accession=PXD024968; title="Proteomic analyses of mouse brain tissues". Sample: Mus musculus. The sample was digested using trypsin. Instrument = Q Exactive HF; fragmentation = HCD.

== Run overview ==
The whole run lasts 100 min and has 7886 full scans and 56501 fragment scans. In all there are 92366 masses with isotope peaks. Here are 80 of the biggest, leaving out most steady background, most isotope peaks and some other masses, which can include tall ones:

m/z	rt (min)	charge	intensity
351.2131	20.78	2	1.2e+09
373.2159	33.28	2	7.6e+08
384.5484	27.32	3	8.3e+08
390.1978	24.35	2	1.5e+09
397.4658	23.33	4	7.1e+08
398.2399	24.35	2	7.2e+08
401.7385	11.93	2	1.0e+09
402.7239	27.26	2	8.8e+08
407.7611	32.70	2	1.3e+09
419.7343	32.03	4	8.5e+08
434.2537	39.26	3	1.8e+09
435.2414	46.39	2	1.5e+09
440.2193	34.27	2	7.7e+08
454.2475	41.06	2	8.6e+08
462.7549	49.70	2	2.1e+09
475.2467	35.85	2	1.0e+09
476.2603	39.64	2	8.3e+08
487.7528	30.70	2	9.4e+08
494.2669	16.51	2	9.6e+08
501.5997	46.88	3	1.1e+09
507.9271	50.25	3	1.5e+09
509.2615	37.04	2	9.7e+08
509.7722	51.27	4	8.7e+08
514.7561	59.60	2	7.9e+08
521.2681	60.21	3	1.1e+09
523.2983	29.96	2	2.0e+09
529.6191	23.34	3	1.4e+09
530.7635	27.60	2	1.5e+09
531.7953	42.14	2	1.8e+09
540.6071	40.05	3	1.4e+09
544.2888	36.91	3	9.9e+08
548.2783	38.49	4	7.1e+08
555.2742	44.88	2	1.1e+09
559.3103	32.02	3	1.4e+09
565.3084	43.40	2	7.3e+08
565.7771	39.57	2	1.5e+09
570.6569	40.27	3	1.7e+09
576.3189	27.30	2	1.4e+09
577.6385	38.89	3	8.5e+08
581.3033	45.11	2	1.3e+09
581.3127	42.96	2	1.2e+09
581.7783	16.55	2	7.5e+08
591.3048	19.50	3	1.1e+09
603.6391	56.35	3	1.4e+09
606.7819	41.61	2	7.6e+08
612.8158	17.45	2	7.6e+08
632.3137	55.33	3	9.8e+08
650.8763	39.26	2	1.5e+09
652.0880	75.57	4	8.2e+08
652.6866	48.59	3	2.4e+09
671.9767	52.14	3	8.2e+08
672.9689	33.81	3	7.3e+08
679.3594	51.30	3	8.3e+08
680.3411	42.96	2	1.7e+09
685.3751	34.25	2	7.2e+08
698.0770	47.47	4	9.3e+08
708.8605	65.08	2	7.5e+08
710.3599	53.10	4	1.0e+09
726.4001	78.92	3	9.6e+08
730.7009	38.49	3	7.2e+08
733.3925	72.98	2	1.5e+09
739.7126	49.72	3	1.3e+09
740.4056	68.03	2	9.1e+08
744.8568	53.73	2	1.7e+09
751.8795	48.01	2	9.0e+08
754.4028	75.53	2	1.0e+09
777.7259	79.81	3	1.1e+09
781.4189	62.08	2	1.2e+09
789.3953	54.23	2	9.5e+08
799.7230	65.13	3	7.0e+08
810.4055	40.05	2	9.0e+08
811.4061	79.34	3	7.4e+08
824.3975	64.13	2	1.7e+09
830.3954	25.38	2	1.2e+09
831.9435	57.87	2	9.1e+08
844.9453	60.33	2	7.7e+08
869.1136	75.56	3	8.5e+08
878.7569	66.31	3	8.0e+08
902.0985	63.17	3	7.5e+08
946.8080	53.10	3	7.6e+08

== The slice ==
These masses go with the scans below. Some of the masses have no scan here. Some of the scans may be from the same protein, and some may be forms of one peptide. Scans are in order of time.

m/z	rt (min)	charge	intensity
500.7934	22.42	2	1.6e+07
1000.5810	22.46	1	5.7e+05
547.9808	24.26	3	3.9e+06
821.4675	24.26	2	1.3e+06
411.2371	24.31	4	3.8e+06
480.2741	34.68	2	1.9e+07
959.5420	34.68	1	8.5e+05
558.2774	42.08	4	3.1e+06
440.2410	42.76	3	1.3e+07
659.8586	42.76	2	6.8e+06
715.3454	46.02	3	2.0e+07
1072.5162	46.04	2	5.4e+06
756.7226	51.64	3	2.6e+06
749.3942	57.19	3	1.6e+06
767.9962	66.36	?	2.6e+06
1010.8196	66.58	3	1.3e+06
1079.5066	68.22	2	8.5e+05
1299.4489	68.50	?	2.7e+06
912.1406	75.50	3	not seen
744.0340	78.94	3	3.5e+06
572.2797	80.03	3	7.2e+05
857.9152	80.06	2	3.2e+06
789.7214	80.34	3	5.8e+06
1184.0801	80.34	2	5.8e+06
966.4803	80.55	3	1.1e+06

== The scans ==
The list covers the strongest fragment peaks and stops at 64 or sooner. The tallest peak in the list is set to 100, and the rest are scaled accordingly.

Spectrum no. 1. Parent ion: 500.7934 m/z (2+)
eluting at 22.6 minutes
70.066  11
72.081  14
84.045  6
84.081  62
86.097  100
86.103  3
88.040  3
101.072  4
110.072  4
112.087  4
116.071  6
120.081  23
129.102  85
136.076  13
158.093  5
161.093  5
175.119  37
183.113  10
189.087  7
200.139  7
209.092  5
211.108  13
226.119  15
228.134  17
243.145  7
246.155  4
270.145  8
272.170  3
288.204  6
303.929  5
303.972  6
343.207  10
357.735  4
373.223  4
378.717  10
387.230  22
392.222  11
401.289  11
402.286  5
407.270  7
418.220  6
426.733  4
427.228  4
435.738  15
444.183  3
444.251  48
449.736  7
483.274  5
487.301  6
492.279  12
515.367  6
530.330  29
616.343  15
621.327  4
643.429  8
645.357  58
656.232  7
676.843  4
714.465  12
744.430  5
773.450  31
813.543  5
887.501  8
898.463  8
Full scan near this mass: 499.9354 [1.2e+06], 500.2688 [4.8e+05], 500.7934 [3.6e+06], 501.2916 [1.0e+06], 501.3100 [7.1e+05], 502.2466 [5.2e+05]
Best candidate: INKDELIR
Est. probability: 0.99
Next best: -
From: Titin (Ttn, A2ASS6)
Assignments:
70.066  11 ?
72.081  14 ?
84.045  6 Imm-E-H2O
84.081  62 Imm-K-NH3
86.097  100 Imm-L/I
86.103  3 ?
88.040  3 Imm-D
101.072  4 ?
110.072  4 ?
112.087  4 Imm-R-NH3
116.071  6 ?
120.081  23 ?
129.102  85 ?
136.076  13 ?
158.093  5 y1-NH3
161.093  5 ?
175.119  37 y1
183.113  10 ?
189.087  7 ?
200.139  7 a2
209.092  5 ?
211.108  13 b2-NH3
226.119  15 ?
228.134  17 b2
243.145  7 int. NK
246.155  4 ?
270.145  8 ?
272.170  3 ?
288.204  6 y2
303.929  5 ?
303.972  6 ?
343.207  10 ?
357.735  4 ?
373.223  4 ?
378.717  10 y6-NH3^2+
387.230  22 y6^2+
392.222  11 ?
401.289  11 y3
402.286  5 ?
407.270  7 ?
418.220  6 ?
426.733  4 ?
427.228  4 ?
435.738  15 y7-NH3^2+
444.183  3 ?
444.251  48 y7^2+
449.736  7 ?
483.274  5 ?
487.301  6 ?
492.279  12 p-NH3^2+
515.367  6 ?
530.330  29 y4
616.343  15 ?
621.327  4 ?
643.429  8 ?
645.357  58 y5
656.232  7 ?
676.843  4 ?
714.465  12 ?
744.430  5 ?
773.450  31 y6
813.543  5 ?
887.501  8 y7
898.463  8 ?
Likely interfering peptide: STVAQLVKR, 2+, precursor 501.31. Ions: b2 (189.087), y3 (402.286), y4 (515.367), y5 (643.429), y6 (714.465)

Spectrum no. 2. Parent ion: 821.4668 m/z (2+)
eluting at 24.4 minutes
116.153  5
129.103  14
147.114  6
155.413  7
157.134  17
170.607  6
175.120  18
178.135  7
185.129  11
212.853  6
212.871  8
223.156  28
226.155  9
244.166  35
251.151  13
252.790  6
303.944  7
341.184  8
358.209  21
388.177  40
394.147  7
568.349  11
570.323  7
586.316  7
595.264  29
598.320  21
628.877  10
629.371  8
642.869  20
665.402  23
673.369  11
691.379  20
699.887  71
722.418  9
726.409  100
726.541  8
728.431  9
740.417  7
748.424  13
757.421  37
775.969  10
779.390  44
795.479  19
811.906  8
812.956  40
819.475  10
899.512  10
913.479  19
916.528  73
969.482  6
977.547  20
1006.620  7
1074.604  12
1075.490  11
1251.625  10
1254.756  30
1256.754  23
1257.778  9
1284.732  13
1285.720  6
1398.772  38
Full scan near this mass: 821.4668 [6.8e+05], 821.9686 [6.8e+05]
Best candidate: AC[+57.0215]RPIKPPGPPINPK
Est. probability: 0.99
Next best: -
From: Titin (Ttn, A2ASS6)
Assignments:
116.153  5 ?
129.103  14 y1-H2O
147.114  6 y1
155.413  7 ?
157.134  17 ?
170.607  6 ?
175.120  18 ?
178.135  7 ?
185.129  11 ?
212.853  6 ?
212.871  8 ?
223.156  28 ?
226.155  9 y2-H2O
244.166  35 y2
251.151  13 ?
252.790  6 ?
303.944  7 ?
341.184  8 y3-NH3
358.209  21 y3
388.177  40 b3
394.147  7 ?
568.349  11 y5
570.323  7 a5
586.316  7 b11^2+
595.264  29 ?
598.320  21 b5
628.877  10 ?
629.371  8 ?
642.869  20 b12^2+
665.402  23 y6
673.369  11 ?
691.379  20 b13-NH3^2+
699.887  71 b13^2+
722.418  9 y7
726.409  100 b6
726.541  8 ?
728.431  9 ?
740.417  7 ?
748.424  13 b14^2+
757.421  37 ?
775.969  10 ?
779.390  44 ?
795.479  19 ?
811.906  8 ?
812.956  40 p-NH3^2+
819.475  10 y8
899.512  10 y9-NH3
913.479  19 ?
916.528  73 y9
969.482  6 ?
977.547  20 b9
1006.620  7 ?
1074.604  12 b10
1075.490  11 ?
1251.625  10 ?
1254.756  30 y12
1256.754  23 ?
1257.778  9 ?
1284.732  13 b12
1285.720  6 ?
1398.772  38 b13

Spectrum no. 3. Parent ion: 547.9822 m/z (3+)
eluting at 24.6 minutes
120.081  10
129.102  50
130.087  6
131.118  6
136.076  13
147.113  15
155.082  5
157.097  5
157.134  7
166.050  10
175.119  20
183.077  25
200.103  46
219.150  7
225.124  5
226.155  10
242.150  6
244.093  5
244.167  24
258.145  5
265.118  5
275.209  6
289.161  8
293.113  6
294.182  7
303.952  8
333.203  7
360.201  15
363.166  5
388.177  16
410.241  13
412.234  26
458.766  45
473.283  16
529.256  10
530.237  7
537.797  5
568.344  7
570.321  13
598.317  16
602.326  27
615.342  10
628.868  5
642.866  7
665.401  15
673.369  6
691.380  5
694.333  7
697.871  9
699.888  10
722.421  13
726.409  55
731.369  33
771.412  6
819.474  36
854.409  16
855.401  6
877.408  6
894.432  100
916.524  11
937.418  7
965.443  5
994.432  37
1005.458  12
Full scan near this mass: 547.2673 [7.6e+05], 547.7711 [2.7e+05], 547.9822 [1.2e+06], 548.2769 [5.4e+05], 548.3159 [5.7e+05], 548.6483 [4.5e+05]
Same neutral mass as scan 2, at another charge and at about the same time. Shared peaks include scan 2's b13^2+, y1, y2, y5, y6, y7, y8 and y9.
Best candidate: AC[+57.0215]RPIKPPGPPINPK
Est. probability: 0.99
Next best: -
From: Titin (Ttn, A2ASS6)
Assignments:
120.081  10 ?
129.102  50 y1-H2O
130.087  6 y1-NH3
131.118  6 ?
136.076  13 ?
147.113  15 y1
155.082  5 ?
157.097  5 ?
157.134  7 ?
166.050  10 ?
175.119  20 ?
183.077  25 ?
200.103  46 ?
219.150  7 ?
225.124  5 ?
226.155  10 y2-H2O
242.150  6 ?
244.093  5 ?
244.167  24 y2
258.145  5 ?
265.118  5 ?
275.209  6 ?
289.161  8 ?
293.113  6 ?
294.182  7 ?
303.952  8 ?
333.203  7 y6^2+
360.201  15 ?
363.166  5 ?
388.177  16 b3
410.241  13 y8^2+
412.234  26 b7^2+
458.766  45 y9^2+
473.283  16 ?
529.256  10 ?
530.237  7 ?
537.797  5 b10^2+
568.344  7 y5
570.321  13 a5
598.317  16 b5
602.326  27 ?
615.342  10 ?
628.868  5 ?
642.866  7 b12^2+
665.401  15 y6
673.369  6 ?
691.380  5 b13-NH3^2+
694.333  7 ?
697.871  9 ?
699.888  10 b13^2+
722.421  13 y7
726.409  55 b6
731.369  33 ?
771.412  6 ?
819.474  36 y8
854.409  16 ?
855.401  6 ?
877.408  6 ?
894.432  100 ?
916.524  11 y9
937.418  7 ?
965.443  5 ?
994.432  37 ?
1005.458  12 ?

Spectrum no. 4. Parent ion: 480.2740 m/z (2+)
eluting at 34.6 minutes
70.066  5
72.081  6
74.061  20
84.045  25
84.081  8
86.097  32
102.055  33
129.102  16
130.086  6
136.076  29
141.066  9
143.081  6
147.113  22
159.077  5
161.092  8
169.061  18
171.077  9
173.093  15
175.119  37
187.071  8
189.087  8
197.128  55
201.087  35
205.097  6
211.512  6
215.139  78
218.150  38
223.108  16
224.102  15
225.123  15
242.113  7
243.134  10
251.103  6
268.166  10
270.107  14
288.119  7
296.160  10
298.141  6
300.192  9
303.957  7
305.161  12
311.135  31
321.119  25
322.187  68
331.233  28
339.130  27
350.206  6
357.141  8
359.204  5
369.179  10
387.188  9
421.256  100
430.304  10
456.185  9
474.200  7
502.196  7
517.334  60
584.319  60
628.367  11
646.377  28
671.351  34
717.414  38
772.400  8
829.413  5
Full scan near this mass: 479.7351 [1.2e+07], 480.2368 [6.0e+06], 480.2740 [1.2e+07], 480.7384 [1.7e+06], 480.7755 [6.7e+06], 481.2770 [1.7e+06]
Best candidate: ELAESVIAK
Est. probability: 0.99
Next best: -
From: Titin (Ttn, A2ASS6)
Assignments:
70.066  5 ?
72.081  6 Imm-V
74.061  20 ?
84.045  25 Imm-E-H2O
84.081  8 Imm-K-NH3
86.097  32 Imm-L/I
102.055  33 a1
129.102  16 y1-H2O
130.086  6 y1-NH3
136.076  29 ?
141.066  9 ?
143.081  6 ?
147.113  22 y1
159.077  5 ?
161.092  8 ?
169.061  18 ?
171.077  9 ?
173.093  15 ?
175.119  37 ?
187.071  8 ?
189.087  8 ?
197.128  55 ?
201.087  35 ?
205.097  6 ?
211.512  6 ?
215.139  78 a2
218.150  38 y2
223.108  16 ?
224.102  15 ?
225.123  15 b2-H2O
242.113  7 ?
243.134  10 b2
251.103  6 ?
268.166  10 ?
270.107  14 ?
288.119  7 ?
296.160  10 b3-H2O
298.141  6 ?
300.192  9 int. SVI
303.957  7 ?
305.161  12 ?
311.135  31 ?
321.119  25 ?
322.187  68 ?
331.233  28 y3
339.130  27 ?
350.206  6 y7-H2O^2+
357.141  8 ?
359.204  5 ?
369.179  10 ?
387.188  9 int. AESV
421.256  100 ?
430.304  10 y4
456.185  9 ?
474.200  7 ?
502.196  7 ?
517.334  60 y5
584.319  60 ?
628.367  11 y6-H2O
646.377  28 y6
671.351  34 ?
717.414  38 y7
772.400  8 ?
829.413  5 ?
Likely interfering peptide: EGTSYVFR, 2+, precursor 479.74. Ions: y1 (175.119), b2 (187.071), b3 (288.119), y2 (322.187), y3 (421.256), y4 (584.319), y5 (671.351), y6 (772.400)

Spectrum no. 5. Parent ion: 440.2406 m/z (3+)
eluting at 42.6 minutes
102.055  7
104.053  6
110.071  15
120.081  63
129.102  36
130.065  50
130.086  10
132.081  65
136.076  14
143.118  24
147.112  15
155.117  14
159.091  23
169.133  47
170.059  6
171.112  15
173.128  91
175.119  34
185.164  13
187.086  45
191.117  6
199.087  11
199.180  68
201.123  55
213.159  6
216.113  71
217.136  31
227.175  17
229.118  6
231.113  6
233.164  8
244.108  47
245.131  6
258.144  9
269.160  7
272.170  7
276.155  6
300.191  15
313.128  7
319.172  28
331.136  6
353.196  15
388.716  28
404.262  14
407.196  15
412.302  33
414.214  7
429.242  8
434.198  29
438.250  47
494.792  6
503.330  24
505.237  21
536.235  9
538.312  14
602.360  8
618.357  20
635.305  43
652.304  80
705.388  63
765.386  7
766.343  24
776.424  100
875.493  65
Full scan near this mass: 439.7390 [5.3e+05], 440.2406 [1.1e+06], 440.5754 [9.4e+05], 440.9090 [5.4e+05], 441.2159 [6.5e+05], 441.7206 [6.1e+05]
Best candidate: GWSIVASDVTKR
Est. probability: 0.99
Next best: -
From: Titin (Ttn, A2ASS6)
Assignments:
102.055  7 ?
104.053  6 ?
110.071  15 ?
120.081  63 ?
129.102  36 ?
130.065  50 ?
130.086  10 ?
132.081  65 ?
136.076  14 ?
143.118  24 ?
147.112  15 ?
155.117  14 ?
159.091  23 Imm-W
169.133  47 ?
170.059  6 ?
171.112  15 ?
173.128  91 ?
175.119  34 y1
185.164  13 ?
187.086  45 ?
191.117  6 ?
199.087  11 ?
199.180  68 ?
201.123  55 ?
213.159  6 ?
216.113  71 a2
217.136  31 ?
227.175  17 ?
229.118  6 ?
231.113  6 ?
233.164  8 ?
244.108  47 b2
245.131  6 ?
258.144  9 int. VAS
269.160  7 ?
272.170  7 ?
276.155  6 ?
300.191  15 int. SIV
313.128  7 b3-H2O
319.172  28 ?
331.136  6 b3
353.196  15 y6^2+
388.716  28 y7^2+
404.262  14 y3
407.196  15 ?
412.302  33 ?
414.214  7 ?
429.242  8 y8-H2O^2+
434.198  29 ?
438.250  47 y8^2+
494.792  6 y9^2+
503.330  24 y4
505.237  21 ?
536.235  9 ?
538.312  14 y10^2+
602.360  8 ?
618.357  20 y5
635.305  43 ?
652.304  80 ?
705.388  63 y6
765.386  7 ?
766.343  24 ?
776.424  100 y7
875.493  65 y8

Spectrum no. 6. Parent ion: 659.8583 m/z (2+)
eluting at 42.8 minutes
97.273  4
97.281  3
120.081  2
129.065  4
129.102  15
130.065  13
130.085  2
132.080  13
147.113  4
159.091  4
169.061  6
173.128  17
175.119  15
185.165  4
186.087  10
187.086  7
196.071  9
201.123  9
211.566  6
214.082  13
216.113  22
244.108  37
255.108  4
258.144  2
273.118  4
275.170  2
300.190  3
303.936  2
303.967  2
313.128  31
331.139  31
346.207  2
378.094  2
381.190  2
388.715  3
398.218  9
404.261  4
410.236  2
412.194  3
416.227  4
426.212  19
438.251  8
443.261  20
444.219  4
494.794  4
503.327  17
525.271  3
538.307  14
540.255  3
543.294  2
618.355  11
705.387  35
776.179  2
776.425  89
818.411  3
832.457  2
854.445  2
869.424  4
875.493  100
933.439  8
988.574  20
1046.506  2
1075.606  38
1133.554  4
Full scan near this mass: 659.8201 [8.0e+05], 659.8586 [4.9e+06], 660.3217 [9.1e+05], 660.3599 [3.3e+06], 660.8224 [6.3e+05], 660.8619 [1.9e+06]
The same neutral mass as scan 5, at another charge and at about the same time. The peaks in common include scan 5's y5, y6, y7, y7^2+, y8, y8^2+, y9^2+ and y10^2+.
Best candidate: GWSIVASDVTKR
Est. probability: 0.99
Next best: -
From: Titin (Ttn, A2ASS6)
Assignments:
97.273  4 ?
97.281  3 ?
120.081  2 ?
129.065  4 ?
129.102  15 ?
130.065  13 ?
130.085  2 ?
132.080  13 ?
147.113  4 ?
159.091  4 Imm-W
169.061  6 ?
173.128  17 int. SI-CO
175.119  15 y1
185.165  4 ?
186.087  10 ?
187.086  7 ?
196.071  9 ?
201.123  9 int. SI
211.566  6 ?
214.082  13 ?
216.113  22 a2
244.108  37 b2
255.108  4 ?
258.144  2 int. VAS
273.118  4 ?
275.170  2 ?
300.190  3 int. SIV
303.936  2 ?
303.967  2 ?
313.128  31 b3-H2O
331.139  31 b3
346.207  2 ?
378.094  2 ?
381.190  2 ?
388.715  3 y7^2+
398.218  9 ?
404.261  4 y3
410.236  2 ?
412.194  3 ?
416.227  4 a4
426.212  19 b4-H2O
438.251  8 y8^2+
443.261  20 ?
444.219  4 b4
494.794  4 y9^2+
503.327  17 y4
525.271  3 ?
538.307  14 y10^2+
540.255  3 ?
543.294  2 b5
618.355  11 y5
705.387  35 y6
776.179  2 ?
776.425  89 y7
818.411  3 ?
832.457  2 ?
854.445  2 ?
869.424  4 ?
875.493  100 y8
933.439  8 ?
988.574  20 y9
1046.506  2 ?
1075.606  38 y10
1133.554  4 ?

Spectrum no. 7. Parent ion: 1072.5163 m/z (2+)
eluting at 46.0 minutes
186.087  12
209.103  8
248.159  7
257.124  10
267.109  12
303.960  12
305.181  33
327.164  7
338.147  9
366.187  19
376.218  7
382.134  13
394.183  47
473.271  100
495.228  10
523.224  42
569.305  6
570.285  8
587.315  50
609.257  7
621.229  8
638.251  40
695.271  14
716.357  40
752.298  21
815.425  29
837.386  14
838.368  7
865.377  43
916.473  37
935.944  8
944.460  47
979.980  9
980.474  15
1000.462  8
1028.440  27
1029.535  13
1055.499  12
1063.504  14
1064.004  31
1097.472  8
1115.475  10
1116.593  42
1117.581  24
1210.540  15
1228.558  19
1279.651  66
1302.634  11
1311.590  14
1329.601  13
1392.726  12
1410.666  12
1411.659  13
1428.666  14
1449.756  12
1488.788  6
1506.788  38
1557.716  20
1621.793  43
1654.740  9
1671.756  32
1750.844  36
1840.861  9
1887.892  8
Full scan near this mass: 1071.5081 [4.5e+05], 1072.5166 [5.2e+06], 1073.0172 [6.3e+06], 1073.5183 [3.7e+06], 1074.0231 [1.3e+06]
Best candidate: NAAHEDGGIYSLTVENPAGTK
Est. probability: 0.99
Next best: -
From: Titin (Ttn, A2ASS6)
Assignments:
186.087  12 b2
209.103  8 int. AH
248.159  7 y2
257.124  10 b3
267.109  12 int. HE
303.960  12 ?
305.181  33 y3
327.164  7 int. PAGT
338.147  9 int. AHE
366.187  19 a4
376.218  7 y4
382.134  13 int. HED
394.183  47 b4
473.271  100 y5
495.228  10 a5
523.224  42 b5
569.305  6 y6-H2O
570.285  8 y6-NH3
587.315  50 y6
609.257  7 ?
621.229  8 b6-NH3
638.251  40 b6
695.271  14 b7
716.357  40 y7
752.298  21 b8
815.425  29 y8
837.386  14 a9
838.368  7 ?
865.377  43 b9
916.473  37 y9
935.944  8 y18-NH3^2+
944.460  47 y18^2+
979.980  9 y19^2+
980.474  15 y19^2+ M+1
1000.462  8 ?
1028.440  27 b10
1029.535  13 ?
1055.499  12 ?
1063.504  14 p-H2O^2+
1064.004  31 p-NH3^2+
1097.472  8 b11-H2O
1115.475  10 b11
1116.593  42 y11
1117.581  24 ?
1210.540  15 b12-H2O
1228.558  19 b12
1279.651  66 y12
1302.634  11 ?
1311.590  14 b13-H2O
1329.601  13 b13
1392.726  12 y13
1410.666  12 b14-H2O
1411.659  13 b14-NH3
1428.666  14 b14
1449.756  12 y14
1488.788  6 ?
1506.788  38 y15
1557.716  20 b15
1621.793  43 y16
1654.740  9 b16-NH3
1671.756  32 b16
1750.844  36 y17
1840.861  9 ?
1887.892  8 y18

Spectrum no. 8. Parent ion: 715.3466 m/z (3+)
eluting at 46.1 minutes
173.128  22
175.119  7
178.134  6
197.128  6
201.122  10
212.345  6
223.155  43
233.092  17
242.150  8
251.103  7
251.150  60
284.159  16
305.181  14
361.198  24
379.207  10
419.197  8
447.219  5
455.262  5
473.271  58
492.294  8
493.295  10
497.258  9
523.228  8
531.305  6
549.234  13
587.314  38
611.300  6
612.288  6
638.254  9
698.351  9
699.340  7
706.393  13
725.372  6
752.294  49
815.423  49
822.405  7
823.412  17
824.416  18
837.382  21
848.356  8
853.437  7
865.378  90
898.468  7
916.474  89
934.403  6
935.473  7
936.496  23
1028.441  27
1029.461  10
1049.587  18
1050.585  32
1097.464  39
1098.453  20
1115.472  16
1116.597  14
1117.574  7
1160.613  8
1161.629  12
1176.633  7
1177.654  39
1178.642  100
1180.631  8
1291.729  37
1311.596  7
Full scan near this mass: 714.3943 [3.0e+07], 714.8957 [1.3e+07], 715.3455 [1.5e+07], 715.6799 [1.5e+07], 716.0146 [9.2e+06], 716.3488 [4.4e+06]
Same neutral mass as scan 7, in a different charge state and at about the same time. Shared peaks include scan 7's b10, b11, y3, y5, y6, y8, y9 and y11.
Best candidate: NAAHEDGGIYSLTVENPAGTK
Est. probability: 0.99
Next best: -
From: Titin (Ttn, A2ASS6)
Assignments:
173.128  22 int. SL-CO
175.119  7 ?
178.134  6 ?
197.128  6 ?
201.122  10 int. SL
212.345  6 ?
223.155  43 ?
233.092  17 int. YS-H2O
242.150  8 ?
251.103  7 int. YS
251.150  60 ?
284.159  16 ?
305.181  14 y3
361.198  24 ?
379.207  10 ?
419.197  8 ?
447.219  5 ?
455.262  5 y5-H2O
473.271  58 y5
492.294  8 ?
493.295  10 ?
497.258  9 ?
523.228  8 b5
531.305  6 ?
549.234  13 b11-H2O^2+
587.314  38 y6
611.300  6 ?
612.288  6 ?
638.254  9 b6
698.351  9 y7-H2O
699.340  7 ?
706.393  13 ?
725.372  6 ?
752.294  49 b8
815.423  49 y8
822.405  7 ?
823.412  17 ?
824.416  18 ?
837.382  21 a9
848.356  8 b9-NH3
853.437  7 ?
865.378  90 b9
898.468  7 y9-H2O
916.474  89 y9
934.403  6 ?
935.473  7 ?
936.496  23 ?
1028.441  27 b10
1029.461  10 ?
1049.587  18 ?
1050.585  32 ?
1097.464  39 b11-H2O
1098.453  20 b11-NH3
1115.472  16 b11
1116.597  14 y11
1117.574  7 ?
1160.613  8 ?
1161.629  12 ?
1176.633  7 ?
1177.654  39 ?
1178.642  100 ?
1180.631  8 ?
1291.729  37 ?
1311.596  7 b13-H2O
Likely interfering peptide: HLQIIYEINQR, 2+, precursor 713.89. Ions: y1 (175.119), b2 (251.150), b3 (379.207), b4 (492.294), y6 (822.405), y9 (1176.633)

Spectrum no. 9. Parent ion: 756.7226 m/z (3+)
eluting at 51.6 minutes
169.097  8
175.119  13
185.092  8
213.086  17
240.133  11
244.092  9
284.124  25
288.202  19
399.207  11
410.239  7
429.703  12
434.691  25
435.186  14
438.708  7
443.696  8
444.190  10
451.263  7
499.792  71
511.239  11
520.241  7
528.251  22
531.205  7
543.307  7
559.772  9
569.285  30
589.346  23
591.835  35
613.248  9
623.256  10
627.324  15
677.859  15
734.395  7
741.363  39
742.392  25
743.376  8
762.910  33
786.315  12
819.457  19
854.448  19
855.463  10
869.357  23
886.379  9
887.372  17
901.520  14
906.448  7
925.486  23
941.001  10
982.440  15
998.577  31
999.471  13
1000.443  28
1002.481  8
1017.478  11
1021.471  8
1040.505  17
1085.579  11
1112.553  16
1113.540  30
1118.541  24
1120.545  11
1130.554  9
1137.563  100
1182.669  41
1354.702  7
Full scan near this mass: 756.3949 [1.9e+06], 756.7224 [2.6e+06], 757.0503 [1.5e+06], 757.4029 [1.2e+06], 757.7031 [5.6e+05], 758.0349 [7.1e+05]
Best candidate: VSAENEIGIGDPSPPSKPVFAR selected as M+1
Est. probability: 0.60
Next best: VSAEN[+0.9840]EIGIGDPSPPSKPVFAR 0.25
From: Titin (Ttn, A2ASS6)
Assignments, assuming the first:
169.097  8 b2-H2O
175.119  13 y1
185.092  8 ?
213.086  17 ?
240.133  11 b3-H2O
244.092  9 ?
284.124  25 ?
288.202  19 ?
399.207  11 ?
410.239  7 int. PPSK
429.703  12 ?
434.691  25 ?
435.186  14 ?
438.708  7 ?
443.696  8 ?
444.190  10 ?
451.263  7 y8^2+
499.792  71 y9^2+
511.239  11 ?
520.241  7 ?
528.251  22 ?
531.205  7 ?
543.307  7 y10^2+
559.772  9 ?
569.285  30 ?
589.346  23 y5
591.835  35 y11^2+
613.248  9 b6-NH3
623.256  10 ?
627.324  15 ?
677.859  15 y13^2+
734.395  7 y14^2+
741.363  39 ?
742.392  25 ?
743.376  8 ?
762.910  33 y15^2+
786.315  12 ?
819.457  19 y16^2+
854.448  19 ?
855.463  10 ?
869.357  23 ?
886.379  9 ?
887.372  17 ?
901.520  14 y8
906.448  7 ?
925.486  23 ?
941.001  10 y18^2+
982.440  15 ?
998.577  31 y9
999.471  13 ?
1000.443  28 ?
1002.481  8 ?
1017.478  11 ?
1021.471  8 ?
1040.505  17 ?
1085.579  11 ?
1112.553  16 ?
1113.540  30 ?
1118.541  24 ?
1120.545  11 ?
1130.554  9 ?
1137.563  100 ?
1182.669  41 y11
1354.702  7 y13

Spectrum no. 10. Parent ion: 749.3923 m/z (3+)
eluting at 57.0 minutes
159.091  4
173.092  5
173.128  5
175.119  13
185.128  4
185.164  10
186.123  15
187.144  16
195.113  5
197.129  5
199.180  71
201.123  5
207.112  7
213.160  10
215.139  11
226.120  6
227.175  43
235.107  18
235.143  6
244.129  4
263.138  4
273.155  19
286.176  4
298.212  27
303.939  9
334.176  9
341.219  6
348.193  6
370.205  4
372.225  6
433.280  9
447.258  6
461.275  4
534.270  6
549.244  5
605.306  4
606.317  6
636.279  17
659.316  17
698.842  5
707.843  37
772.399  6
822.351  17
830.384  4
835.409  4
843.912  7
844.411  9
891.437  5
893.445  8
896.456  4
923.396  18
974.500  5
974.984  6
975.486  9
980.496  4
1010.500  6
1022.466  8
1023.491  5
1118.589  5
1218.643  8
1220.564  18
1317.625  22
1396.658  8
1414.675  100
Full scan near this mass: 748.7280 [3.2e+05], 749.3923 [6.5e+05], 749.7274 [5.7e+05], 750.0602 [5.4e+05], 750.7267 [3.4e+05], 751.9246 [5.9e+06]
Best candidate: IIAYVSGKPPPTVTWSMNER
Est. probability: 0.99
Next best: -
From: Titin (Ttn, A2ASS6)
Assignments:
159.091  4 Imm-W
173.092  5 ?
173.128  5 int. TV-CO
175.119  13 y1
185.128  4 int. IA
185.164  10 ?
186.123  15 int. GK
187.144  16 ?
195.113  5 int. PP
197.129  5 ?
199.180  71 a2
201.123  5 int. TV
207.112  7 int. AY-CO
213.160  10 ?
215.139  11 ?
226.120  6 int. VSG-H2O
227.175  43 b2
235.107  18 int. AY
235.143  6 int. YV-CO
244.129  4 int. VSG
263.138  4 int. YV
273.155  19 int. SGK
286.176  4 ?
298.212  27 b3
303.939  9 ?
334.176  9 int. AYV
341.219  6 ?
348.193  6 int. IAY
370.205  4 int. SGKP
372.225  6 int. VSGK
433.280  9 a4
447.258  6 int. IAYV
461.275  4 b4
534.270  6 ?
549.244  5 y4
605.306  4 ?
606.317  6 ?
636.279  17 y5
659.316  17 y11^2+
698.842  5 y12-H2O^2+
707.843  37 y12^2+
772.399  6 ?
822.351  17 y6
830.384  4 ?
835.409  4 y15-NH3^2+
843.912  7 y15^2+
844.411  9 y15^2+ M+1
891.437  5 ?
893.445  8 y16^2+
896.456  4 ?
923.396  18 y7
974.500  5 ?
974.984  6 y17^2+
975.486  9 y17^2+ M+1
980.496  4 ?
1010.500  6 y18^2+
1022.466  8 y8
1023.491  5 ?
1118.589  5 ?
1218.643  8 ?
1220.564  18 y10
1317.625  22 y11
1396.658  8 y12-H2O
1414.675  100 y12

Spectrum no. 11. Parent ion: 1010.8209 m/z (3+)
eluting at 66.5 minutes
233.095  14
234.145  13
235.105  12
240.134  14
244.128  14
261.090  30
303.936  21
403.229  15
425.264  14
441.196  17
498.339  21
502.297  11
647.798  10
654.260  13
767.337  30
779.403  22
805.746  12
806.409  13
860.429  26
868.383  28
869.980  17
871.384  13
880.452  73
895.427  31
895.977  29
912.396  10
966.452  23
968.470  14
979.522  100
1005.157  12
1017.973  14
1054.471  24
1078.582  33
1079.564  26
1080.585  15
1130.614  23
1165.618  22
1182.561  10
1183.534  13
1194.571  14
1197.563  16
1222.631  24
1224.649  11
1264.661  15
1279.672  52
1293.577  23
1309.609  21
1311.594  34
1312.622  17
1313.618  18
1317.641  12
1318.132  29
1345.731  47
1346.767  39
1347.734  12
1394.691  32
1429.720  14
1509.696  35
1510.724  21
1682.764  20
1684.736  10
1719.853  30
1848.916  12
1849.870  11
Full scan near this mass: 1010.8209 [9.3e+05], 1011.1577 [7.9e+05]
Best candidate: KDSC[+57.0215]YLTWKEPLDDGGSVVTNYVVER
Est. probability: 0.99
Next best: -
From: Titin (Ttn, A2ASS6)
Assignments:
233.095  14 ?
234.145  13 ?
235.105  12 ?
240.134  14 ?
244.128  14 b2
261.090  30 ?
303.936  21 ?
403.229  15 y3
425.264  14 ?
441.196  17 int. PLDD
498.339  21 ?
502.297  11 y4
647.798  10 b10-NH3^2+
654.260  13 b5
767.337  30 b6
779.403  22 y6
805.746  12 ?
806.409  13 ?
860.429  26 y16^2+
868.383  28 b7
869.980  17 ?
871.384  13 ?
880.452  73 y7
895.427  31 ?
895.977  29 ?
912.396  10 ?
966.452  23 ?
968.470  14 ?
979.522  100 y8
1005.157  12 p-NH3^3+
1017.973  14 b18-NH3^2+
1054.471  24 b8
1078.582  33 y9
1079.564  26 ?
1080.585  15 ?
1130.614  23 ?
1165.618  22 y10
1182.561  10 b9
1183.534  13 b21^2+
1194.571  14 ?
1197.563  16 ?
1222.631  24 y11
1224.649  11 ?
1264.661  15 ?
1279.672  52 y12
1293.577  23 b10-H2O
1309.609  21 ?
1311.594  34 b10
1312.622  17 ?
1313.618  18 ?
1317.641  12 ?
1318.132  29 ?
1345.731  47 ?
1346.767  39 ?
1347.734  12 ?
1394.691  32 y13
1429.720  14 ?
1509.696  35 y14
1510.724  21 ?
1682.764  20 ?
1684.736  10 ?
1719.853  30 y16
1848.916  12 y17
1849.870  11 ?

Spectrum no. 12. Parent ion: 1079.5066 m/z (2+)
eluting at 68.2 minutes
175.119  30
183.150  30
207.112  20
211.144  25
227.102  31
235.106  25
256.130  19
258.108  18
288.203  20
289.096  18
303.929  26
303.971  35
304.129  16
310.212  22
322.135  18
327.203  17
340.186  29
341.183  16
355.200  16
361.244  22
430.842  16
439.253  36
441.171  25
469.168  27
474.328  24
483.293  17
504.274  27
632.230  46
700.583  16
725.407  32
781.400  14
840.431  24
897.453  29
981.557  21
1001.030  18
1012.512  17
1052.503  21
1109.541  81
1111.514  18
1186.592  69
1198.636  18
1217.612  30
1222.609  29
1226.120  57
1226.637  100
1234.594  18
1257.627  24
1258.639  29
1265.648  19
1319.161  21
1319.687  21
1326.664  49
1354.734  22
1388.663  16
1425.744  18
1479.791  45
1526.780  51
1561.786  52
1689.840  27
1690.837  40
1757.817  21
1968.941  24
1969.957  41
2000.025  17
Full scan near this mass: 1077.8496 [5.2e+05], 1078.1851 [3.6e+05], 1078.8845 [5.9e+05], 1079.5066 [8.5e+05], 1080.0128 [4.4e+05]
Best candidate: TDDHYTVETDSFSSVLTIK
Est. probability: 0.90
Next best: -
From: Titin (Ttn, A2ASS6)
Assignments:
175.119  30 ?
183.150  30 ?
207.112  20 ?
211.144  25 ?
227.102  31 ?
235.106  25 ?
256.130  19 ?
258.108  18 ?
288.203  20 ?
289.096  18 ?
303.929  26 ?
303.971  35 ?
304.129  16 ?
310.212  22 ?
322.135  18 ?
327.203  17 ?
340.186  29 ?
341.183  16 ?
355.200  16 ?
361.244  22 y3
430.842  16 ?
439.253  36 ?
441.171  25 a4
469.168  27 b4
474.328  24 y4
483.293  17 ?
504.274  27 ?
632.230  46 b5
700.583  16 ?
725.407  32 ?
781.400  14 ?
840.431  24 ?
897.453  29 ?
981.557  21 y9
1001.030  18 ?
1012.512  17 ?
1052.503  21 ?
1109.541  81 ?
1111.514  18 ?
1186.592  69 ?
1198.636  18 ?
1217.612  30 ?
1222.609  29 ?
1226.120  57 ?
1226.637  100 ?
1234.594  18 ?
1257.627  24 ?
1258.639  29 ?
1265.648  19 ?
1319.161  21 ?
1319.687  21 ?
1326.664  49 y12
1354.734  22 ?
1388.663  16 ?
1425.744  18 y13
1479.791  45 ?
1526.780  51 y14
1561.786  52 ?
1689.840  27 y15
1690.837  40 y15 M+1
1757.817  21 ?
1968.941  24 ?
1969.957  41 ?
2000.025  17 ?

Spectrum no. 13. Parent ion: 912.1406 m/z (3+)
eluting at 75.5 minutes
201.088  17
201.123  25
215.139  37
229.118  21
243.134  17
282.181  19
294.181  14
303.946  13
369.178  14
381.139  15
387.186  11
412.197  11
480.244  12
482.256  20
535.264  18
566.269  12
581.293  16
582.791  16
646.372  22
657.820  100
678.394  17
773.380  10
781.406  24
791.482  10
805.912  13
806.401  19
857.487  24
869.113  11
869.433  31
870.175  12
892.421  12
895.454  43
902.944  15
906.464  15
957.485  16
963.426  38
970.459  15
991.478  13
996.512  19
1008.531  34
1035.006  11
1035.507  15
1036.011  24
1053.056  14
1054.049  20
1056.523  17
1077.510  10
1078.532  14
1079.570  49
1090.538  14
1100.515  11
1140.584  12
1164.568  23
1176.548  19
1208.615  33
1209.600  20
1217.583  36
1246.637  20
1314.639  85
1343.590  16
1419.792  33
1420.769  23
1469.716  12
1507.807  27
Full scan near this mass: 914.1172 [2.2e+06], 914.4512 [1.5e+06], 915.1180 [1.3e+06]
Best candidate: ELAESVIAKDILHPPEVELDVTC[+57.0215]R selected as M+1
Est. probability: 0.90
Next best: -
From: Titin (Ttn, A2ASS6)
Assignments:
201.088  17 ?
201.123  25 ?
215.139  37 a2
229.118  21 ?
243.134  17 b2
282.181  19 ?
294.181  14 ?
303.946  13 ?
369.178  14 ?
381.139  15 ?
387.186  11 int. AESV
412.197  11 ?
480.244  12 ?
482.256  20 ?
535.264  18 y4
566.269  12 ?
581.293  16 ?
582.791  16 ?
646.372  22 ?
657.820  100 y11^2+
678.394  17 ?
773.380  10 ?
781.406  24 ?
791.482  10 ?
805.912  13 ?
806.401  19 ?
857.487  24 ?
869.113  11 ?
869.433  31 ?
870.175  12 ?
892.421  12 y7
895.454  43 ?
902.944  15 ?
906.464  15 ?
957.485  16 ?
963.426  38 ?
970.459  15 ?
991.478  13 y8
996.512  19 y17^2+
1008.531  34 ?
1035.006  11 ?
1035.507  15 ?
1036.011  24 ?
1053.056  14 y18^2+
1054.049  20 ?
1056.523  17 ?
1077.510  10 ?
1078.532  14 ?
1079.570  49 ?
1090.538  14 ?
1100.515  11 ?
1140.584  12 ?
1164.568  23 ?
1176.548  19 ?
1208.615  33 ?
1209.600  20 ?
1217.583  36 y10
1246.637  20 ?
1314.639  85 y11
1343.590  16 ?
1419.792  33 b13
1420.769  23 ?
1469.716  12 ?
1507.807  27 ?

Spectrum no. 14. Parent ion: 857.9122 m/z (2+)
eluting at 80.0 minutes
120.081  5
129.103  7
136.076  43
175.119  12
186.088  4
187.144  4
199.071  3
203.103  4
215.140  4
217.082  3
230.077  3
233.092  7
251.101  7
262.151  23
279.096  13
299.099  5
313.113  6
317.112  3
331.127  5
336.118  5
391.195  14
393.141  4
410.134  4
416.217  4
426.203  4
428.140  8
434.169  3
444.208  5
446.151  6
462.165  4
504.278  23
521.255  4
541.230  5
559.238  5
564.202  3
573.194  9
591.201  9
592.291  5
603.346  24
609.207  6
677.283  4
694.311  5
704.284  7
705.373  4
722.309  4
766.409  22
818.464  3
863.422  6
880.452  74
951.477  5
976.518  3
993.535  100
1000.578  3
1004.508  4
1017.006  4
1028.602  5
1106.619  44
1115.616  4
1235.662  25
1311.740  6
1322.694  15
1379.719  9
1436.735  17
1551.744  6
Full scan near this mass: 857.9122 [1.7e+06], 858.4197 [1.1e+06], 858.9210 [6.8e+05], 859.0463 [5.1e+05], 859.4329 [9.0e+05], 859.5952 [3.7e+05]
Best candidate: YDGGSEIINYVLESR
Est. probability: 0.90
Next best: -
From: Titin (Ttn, A2ASS6)
Assignments:
120.081  5 ?
129.103  7 ?
136.076  43 Imm-Y
175.119  12 y1
186.088  4 ?
187.144  4 ?
199.071  3 int. SE-H2O
203.103  4 ?
215.140  4 ?
217.082  3 int. SE
230.077  3 int. DGG
233.092  7 ?
251.101  7 a2
262.151  23 y2
279.096  13 b2
299.099  5 ?
313.113  6 ?
317.112  3 ?
331.127  5 int. GGSE
336.118  5 b3
391.195  14 y3
393.141  4 b4
410.134  4 ?
416.217  4 ?
426.203  4 ?
428.140  8 ?
434.169  3 ?
444.208  5 ?
446.151  6 ?
462.165  4 b5-H2O
504.278  23 y4
521.255  4 ?
541.230  5 ?
559.238  5 ?
564.202  3 ?
573.194  9 ?
591.201  9 b6-H2O
592.291  5 ?
603.346  24 y5
609.207  6 ?
677.283  4 ?
694.311  5 ?
704.284  7 b7-H2O
705.373  4 ?
722.309  4 ?
766.409  22 y6
818.464  3 ?
863.422  6 y7-NH3
880.452  74 y7
951.477  5 ?
976.518  3 y8-NH3
993.535  100 y8
1000.578  3 ?
1004.508  4 ?
1017.006  4 ?
1028.602  5 ?
1106.619  44 y9
1115.616  4 ?
1235.662  25 y10
1311.740  6 ?
1322.694  15 y11
1379.719  9 y12
1436.735  17 y13
1551.744  6 ?

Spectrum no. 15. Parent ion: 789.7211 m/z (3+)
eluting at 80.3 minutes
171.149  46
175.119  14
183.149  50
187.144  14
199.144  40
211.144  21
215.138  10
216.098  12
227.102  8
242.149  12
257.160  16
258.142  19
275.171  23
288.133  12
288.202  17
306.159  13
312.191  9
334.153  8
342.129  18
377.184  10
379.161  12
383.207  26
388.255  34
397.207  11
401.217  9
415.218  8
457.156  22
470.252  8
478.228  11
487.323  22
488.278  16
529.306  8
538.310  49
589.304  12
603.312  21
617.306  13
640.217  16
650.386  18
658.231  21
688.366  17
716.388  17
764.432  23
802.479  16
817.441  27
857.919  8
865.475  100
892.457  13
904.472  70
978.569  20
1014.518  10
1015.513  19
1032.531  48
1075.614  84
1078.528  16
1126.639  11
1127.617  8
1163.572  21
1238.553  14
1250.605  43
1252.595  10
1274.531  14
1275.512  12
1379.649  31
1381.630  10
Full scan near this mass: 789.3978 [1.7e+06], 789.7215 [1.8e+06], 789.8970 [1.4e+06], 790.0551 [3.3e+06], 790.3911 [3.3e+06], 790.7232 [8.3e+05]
Best candidate: LTWFSPEDDGGSPITNYVIQK
Est. probability: 0.99
Next best: -
From: Titin (Ttn, A2ASS6)
Assignments:
171.149  46 ?
175.119  14 ?
183.149  50 ?
187.144  14 a2
199.144  40 ?
211.144  21 ?
215.138  10 b2
216.098  12 ?
227.102  8 ?
242.149  12 ?
257.160  16 y2-H2O
258.142  19 y2-NH3
275.171  23 y2
288.133  12 ?
288.202  17 ?
306.159  13 ?
312.191  9 int. PIT
334.153  8 ?
342.129  18 int. PED
377.184  10 int. NYV
379.161  12 int. TNY
383.207  26 b3-H2O
388.255  34 y3
397.207  11 ?
401.217  9 b3
415.218  8 ?
457.156  22 int. PEDD
470.252  8 ?
478.228  11 int. TNYV
487.323  22 y4
488.278  16 ?
529.306  8 y9-H2O^2+
538.310  49 y9^2+
589.304  12 ?
603.312  21 ?
617.306  13 b5-H2O
640.217  16 ?
650.386  18 y5
658.231  21 ?
688.366  17 int. PITNYV
716.388  17 ?
764.432  23 y6
802.479  16 ?
817.441  27 ?
857.919  8 y16-H2O^2+
865.475  100 y7
892.457  13 ?
904.472  70 ?
978.569  20 y8
1014.518  10 ?
1015.513  19 ?
1032.531  48 ?
1075.614  84 y9
1078.528  16 ?
1126.639  11 ?
1127.617  8 ?
1163.572  21 ?
1238.553  14 ?
1250.605  43 ?
1252.595  10 ?
1274.531  14 b12-H2O
1275.512  12 ?
1379.649  31 ?
1381.630  10 ?
Likely interfering peptide: VVESMQSTLDAEIR, 2+, precursor 789.39. Ions: y1 (175.119), b2 (199.144), y2 (288.202), b4 (415.218), y5 (603.312), y6 (716.388), y7 (817.441), y8 (904.472), y9 (1032.531), y10 (1163.572), y11 (1250.605), y12 (1379.649)

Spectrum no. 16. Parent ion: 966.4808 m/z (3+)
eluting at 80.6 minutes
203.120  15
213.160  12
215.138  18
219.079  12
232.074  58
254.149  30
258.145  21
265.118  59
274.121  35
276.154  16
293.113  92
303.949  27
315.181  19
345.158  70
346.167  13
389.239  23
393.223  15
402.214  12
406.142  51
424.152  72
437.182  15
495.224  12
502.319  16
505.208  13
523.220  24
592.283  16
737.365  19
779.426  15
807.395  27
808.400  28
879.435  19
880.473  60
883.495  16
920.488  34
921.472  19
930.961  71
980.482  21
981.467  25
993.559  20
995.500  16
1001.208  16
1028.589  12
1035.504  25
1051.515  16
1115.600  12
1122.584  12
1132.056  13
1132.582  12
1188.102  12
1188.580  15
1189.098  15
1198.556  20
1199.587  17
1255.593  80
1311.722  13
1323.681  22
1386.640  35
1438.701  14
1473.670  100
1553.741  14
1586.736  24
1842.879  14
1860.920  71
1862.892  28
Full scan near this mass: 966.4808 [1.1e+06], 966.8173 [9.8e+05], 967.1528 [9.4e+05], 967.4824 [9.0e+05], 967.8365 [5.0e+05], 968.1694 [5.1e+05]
Best candidate: EYMVISWKPPLDDGGSEITNYIIEK
Est. probability: 0.99
Next best: -
From: Titin (Ttn, A2ASS6)
Assignments:
203.120  15 ?
213.160  12 int. VI
215.138  18 int. IT
219.079  12 ?
232.074  58 ?
254.149  30 ?
258.145  21 y2-H2O
265.118  59 a2
274.121  35 ?
276.154  16 y2
293.113  92 b2
303.949  27 ?
315.181  19 int. WK
345.158  70 ?
346.167  13 ?
389.239  23 y3
393.223  15 ?
402.214  12 int. SWK
406.142  51 b3-H2O
424.152  72 b3
437.182  15 ?
495.224  12 a4
502.319  16 y4
505.208  13 b4-H2O
523.220  24 b4
592.283  16 ?
737.365  19 ?
779.426  15 y6
807.395  27 ?
808.400  28 ?
879.435  19 ?
880.473  60 y7
883.495  16 ?
920.488  34 ?
921.472  19 ?
930.961  71 y17^2+
980.482  21 ?
981.467  25 ?
993.559  20 y8
995.500  16 ?
1001.208  16 ?
1028.589  12 ?
1035.504  25 ?
1051.515  16 ?
1115.600  12 ?
1122.584  12 ?
1132.056  13 ?
1132.582  12 ?
1188.102  12 y21^2+
1188.580  15 ?
1189.098  15 ?
1198.556  20 b21^2+
1199.587  17 ?
1255.593  80 ?
1311.722  13 ?
1323.681  22 y12
1386.640  35 ?
1438.701  14 y13
1473.670  100 ?
1553.741  14 y14
1586.736  24 ?
1842.879  14 ?
1860.920  71 y17
1862.892  28 ?
Likely interfering peptide: AC[+57.0215]LISMGYDLGEVEFAR, 2+, precursor 965.96. Ions: b2 (232.074), b3 (345.158), y3 (393.223), y7 (807.395), y9 (1035.504), y11 (1255.593), y12 (1386.640), y13 (1473.670), y14 (1586.736)

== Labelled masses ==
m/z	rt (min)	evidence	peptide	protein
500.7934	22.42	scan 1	INKDELIR	Ttn
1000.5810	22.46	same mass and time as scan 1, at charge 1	INKDELIR	Ttn
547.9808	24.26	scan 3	AC[+57.0215]RPIKPPGPPINPK	Ttn
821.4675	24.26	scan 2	AC[+57.0215]RPIKPPGPPINPK	Ttn
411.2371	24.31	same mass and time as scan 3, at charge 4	AC[+57.0215]RPIKPPGPPINPK	Ttn
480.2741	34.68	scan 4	ELAESVIAK	Ttn
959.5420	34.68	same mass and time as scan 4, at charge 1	ELAESVIAK	Ttn
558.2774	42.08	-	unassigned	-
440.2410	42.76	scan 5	GWSIVASDVTKR	Ttn
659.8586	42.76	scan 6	GWSIVASDVTKR	Ttn
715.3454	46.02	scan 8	NAAHEDGGIYSLTVENPAGTK	Ttn
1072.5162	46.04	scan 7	NAAHEDGGIYSLTVENPAGTK	Ttn
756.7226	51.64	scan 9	VSAENEIGIGDPSPPSKPVFAR selected as M+1 (uncertain)	Ttn
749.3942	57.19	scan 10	IIAYVSGKPPPTVTWSMNER	Ttn
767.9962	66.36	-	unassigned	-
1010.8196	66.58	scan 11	KDSC[+57.0215]YLTWKEPLDDGGSVVTNYVVER	Ttn
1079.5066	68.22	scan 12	TDDHYTVETDSFSSVLTIK	Ttn
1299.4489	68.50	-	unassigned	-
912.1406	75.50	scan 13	ELAESVIAKDILHPPEVELDVTC[+57.0215]R selected as M+1	Ttn
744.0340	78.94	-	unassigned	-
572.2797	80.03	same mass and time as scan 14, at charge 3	YDGGSEIINYVLESR	Ttn
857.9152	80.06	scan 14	YDGGSEIINYVLESR	Ttn
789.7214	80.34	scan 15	LTWFSPEDDGGSPITNYVIQK	Ttn
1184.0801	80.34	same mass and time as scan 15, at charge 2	LTWFSPEDDGGSPITNYVIQK	Ttn
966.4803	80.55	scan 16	EYMVISWKPPLDDGGSEITNYIIEK	Ttn

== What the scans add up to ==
- Scans 1, 2, 3, 4, 5, 6, 7, 8, 9, 10, 11, 12, 13, 14, 15 and 16: 13 peptides of Titin (Ttn, A2ASS6). These scans cover residues 18333-18352, 18424-18444, 18531-18545, 18716-18740, 18875-18896, 19067-19087, 19112-19137, 19342-19360, 19586-19600, 19642-19649, 19681-19704 and 19836-19847 of its 35213 residues.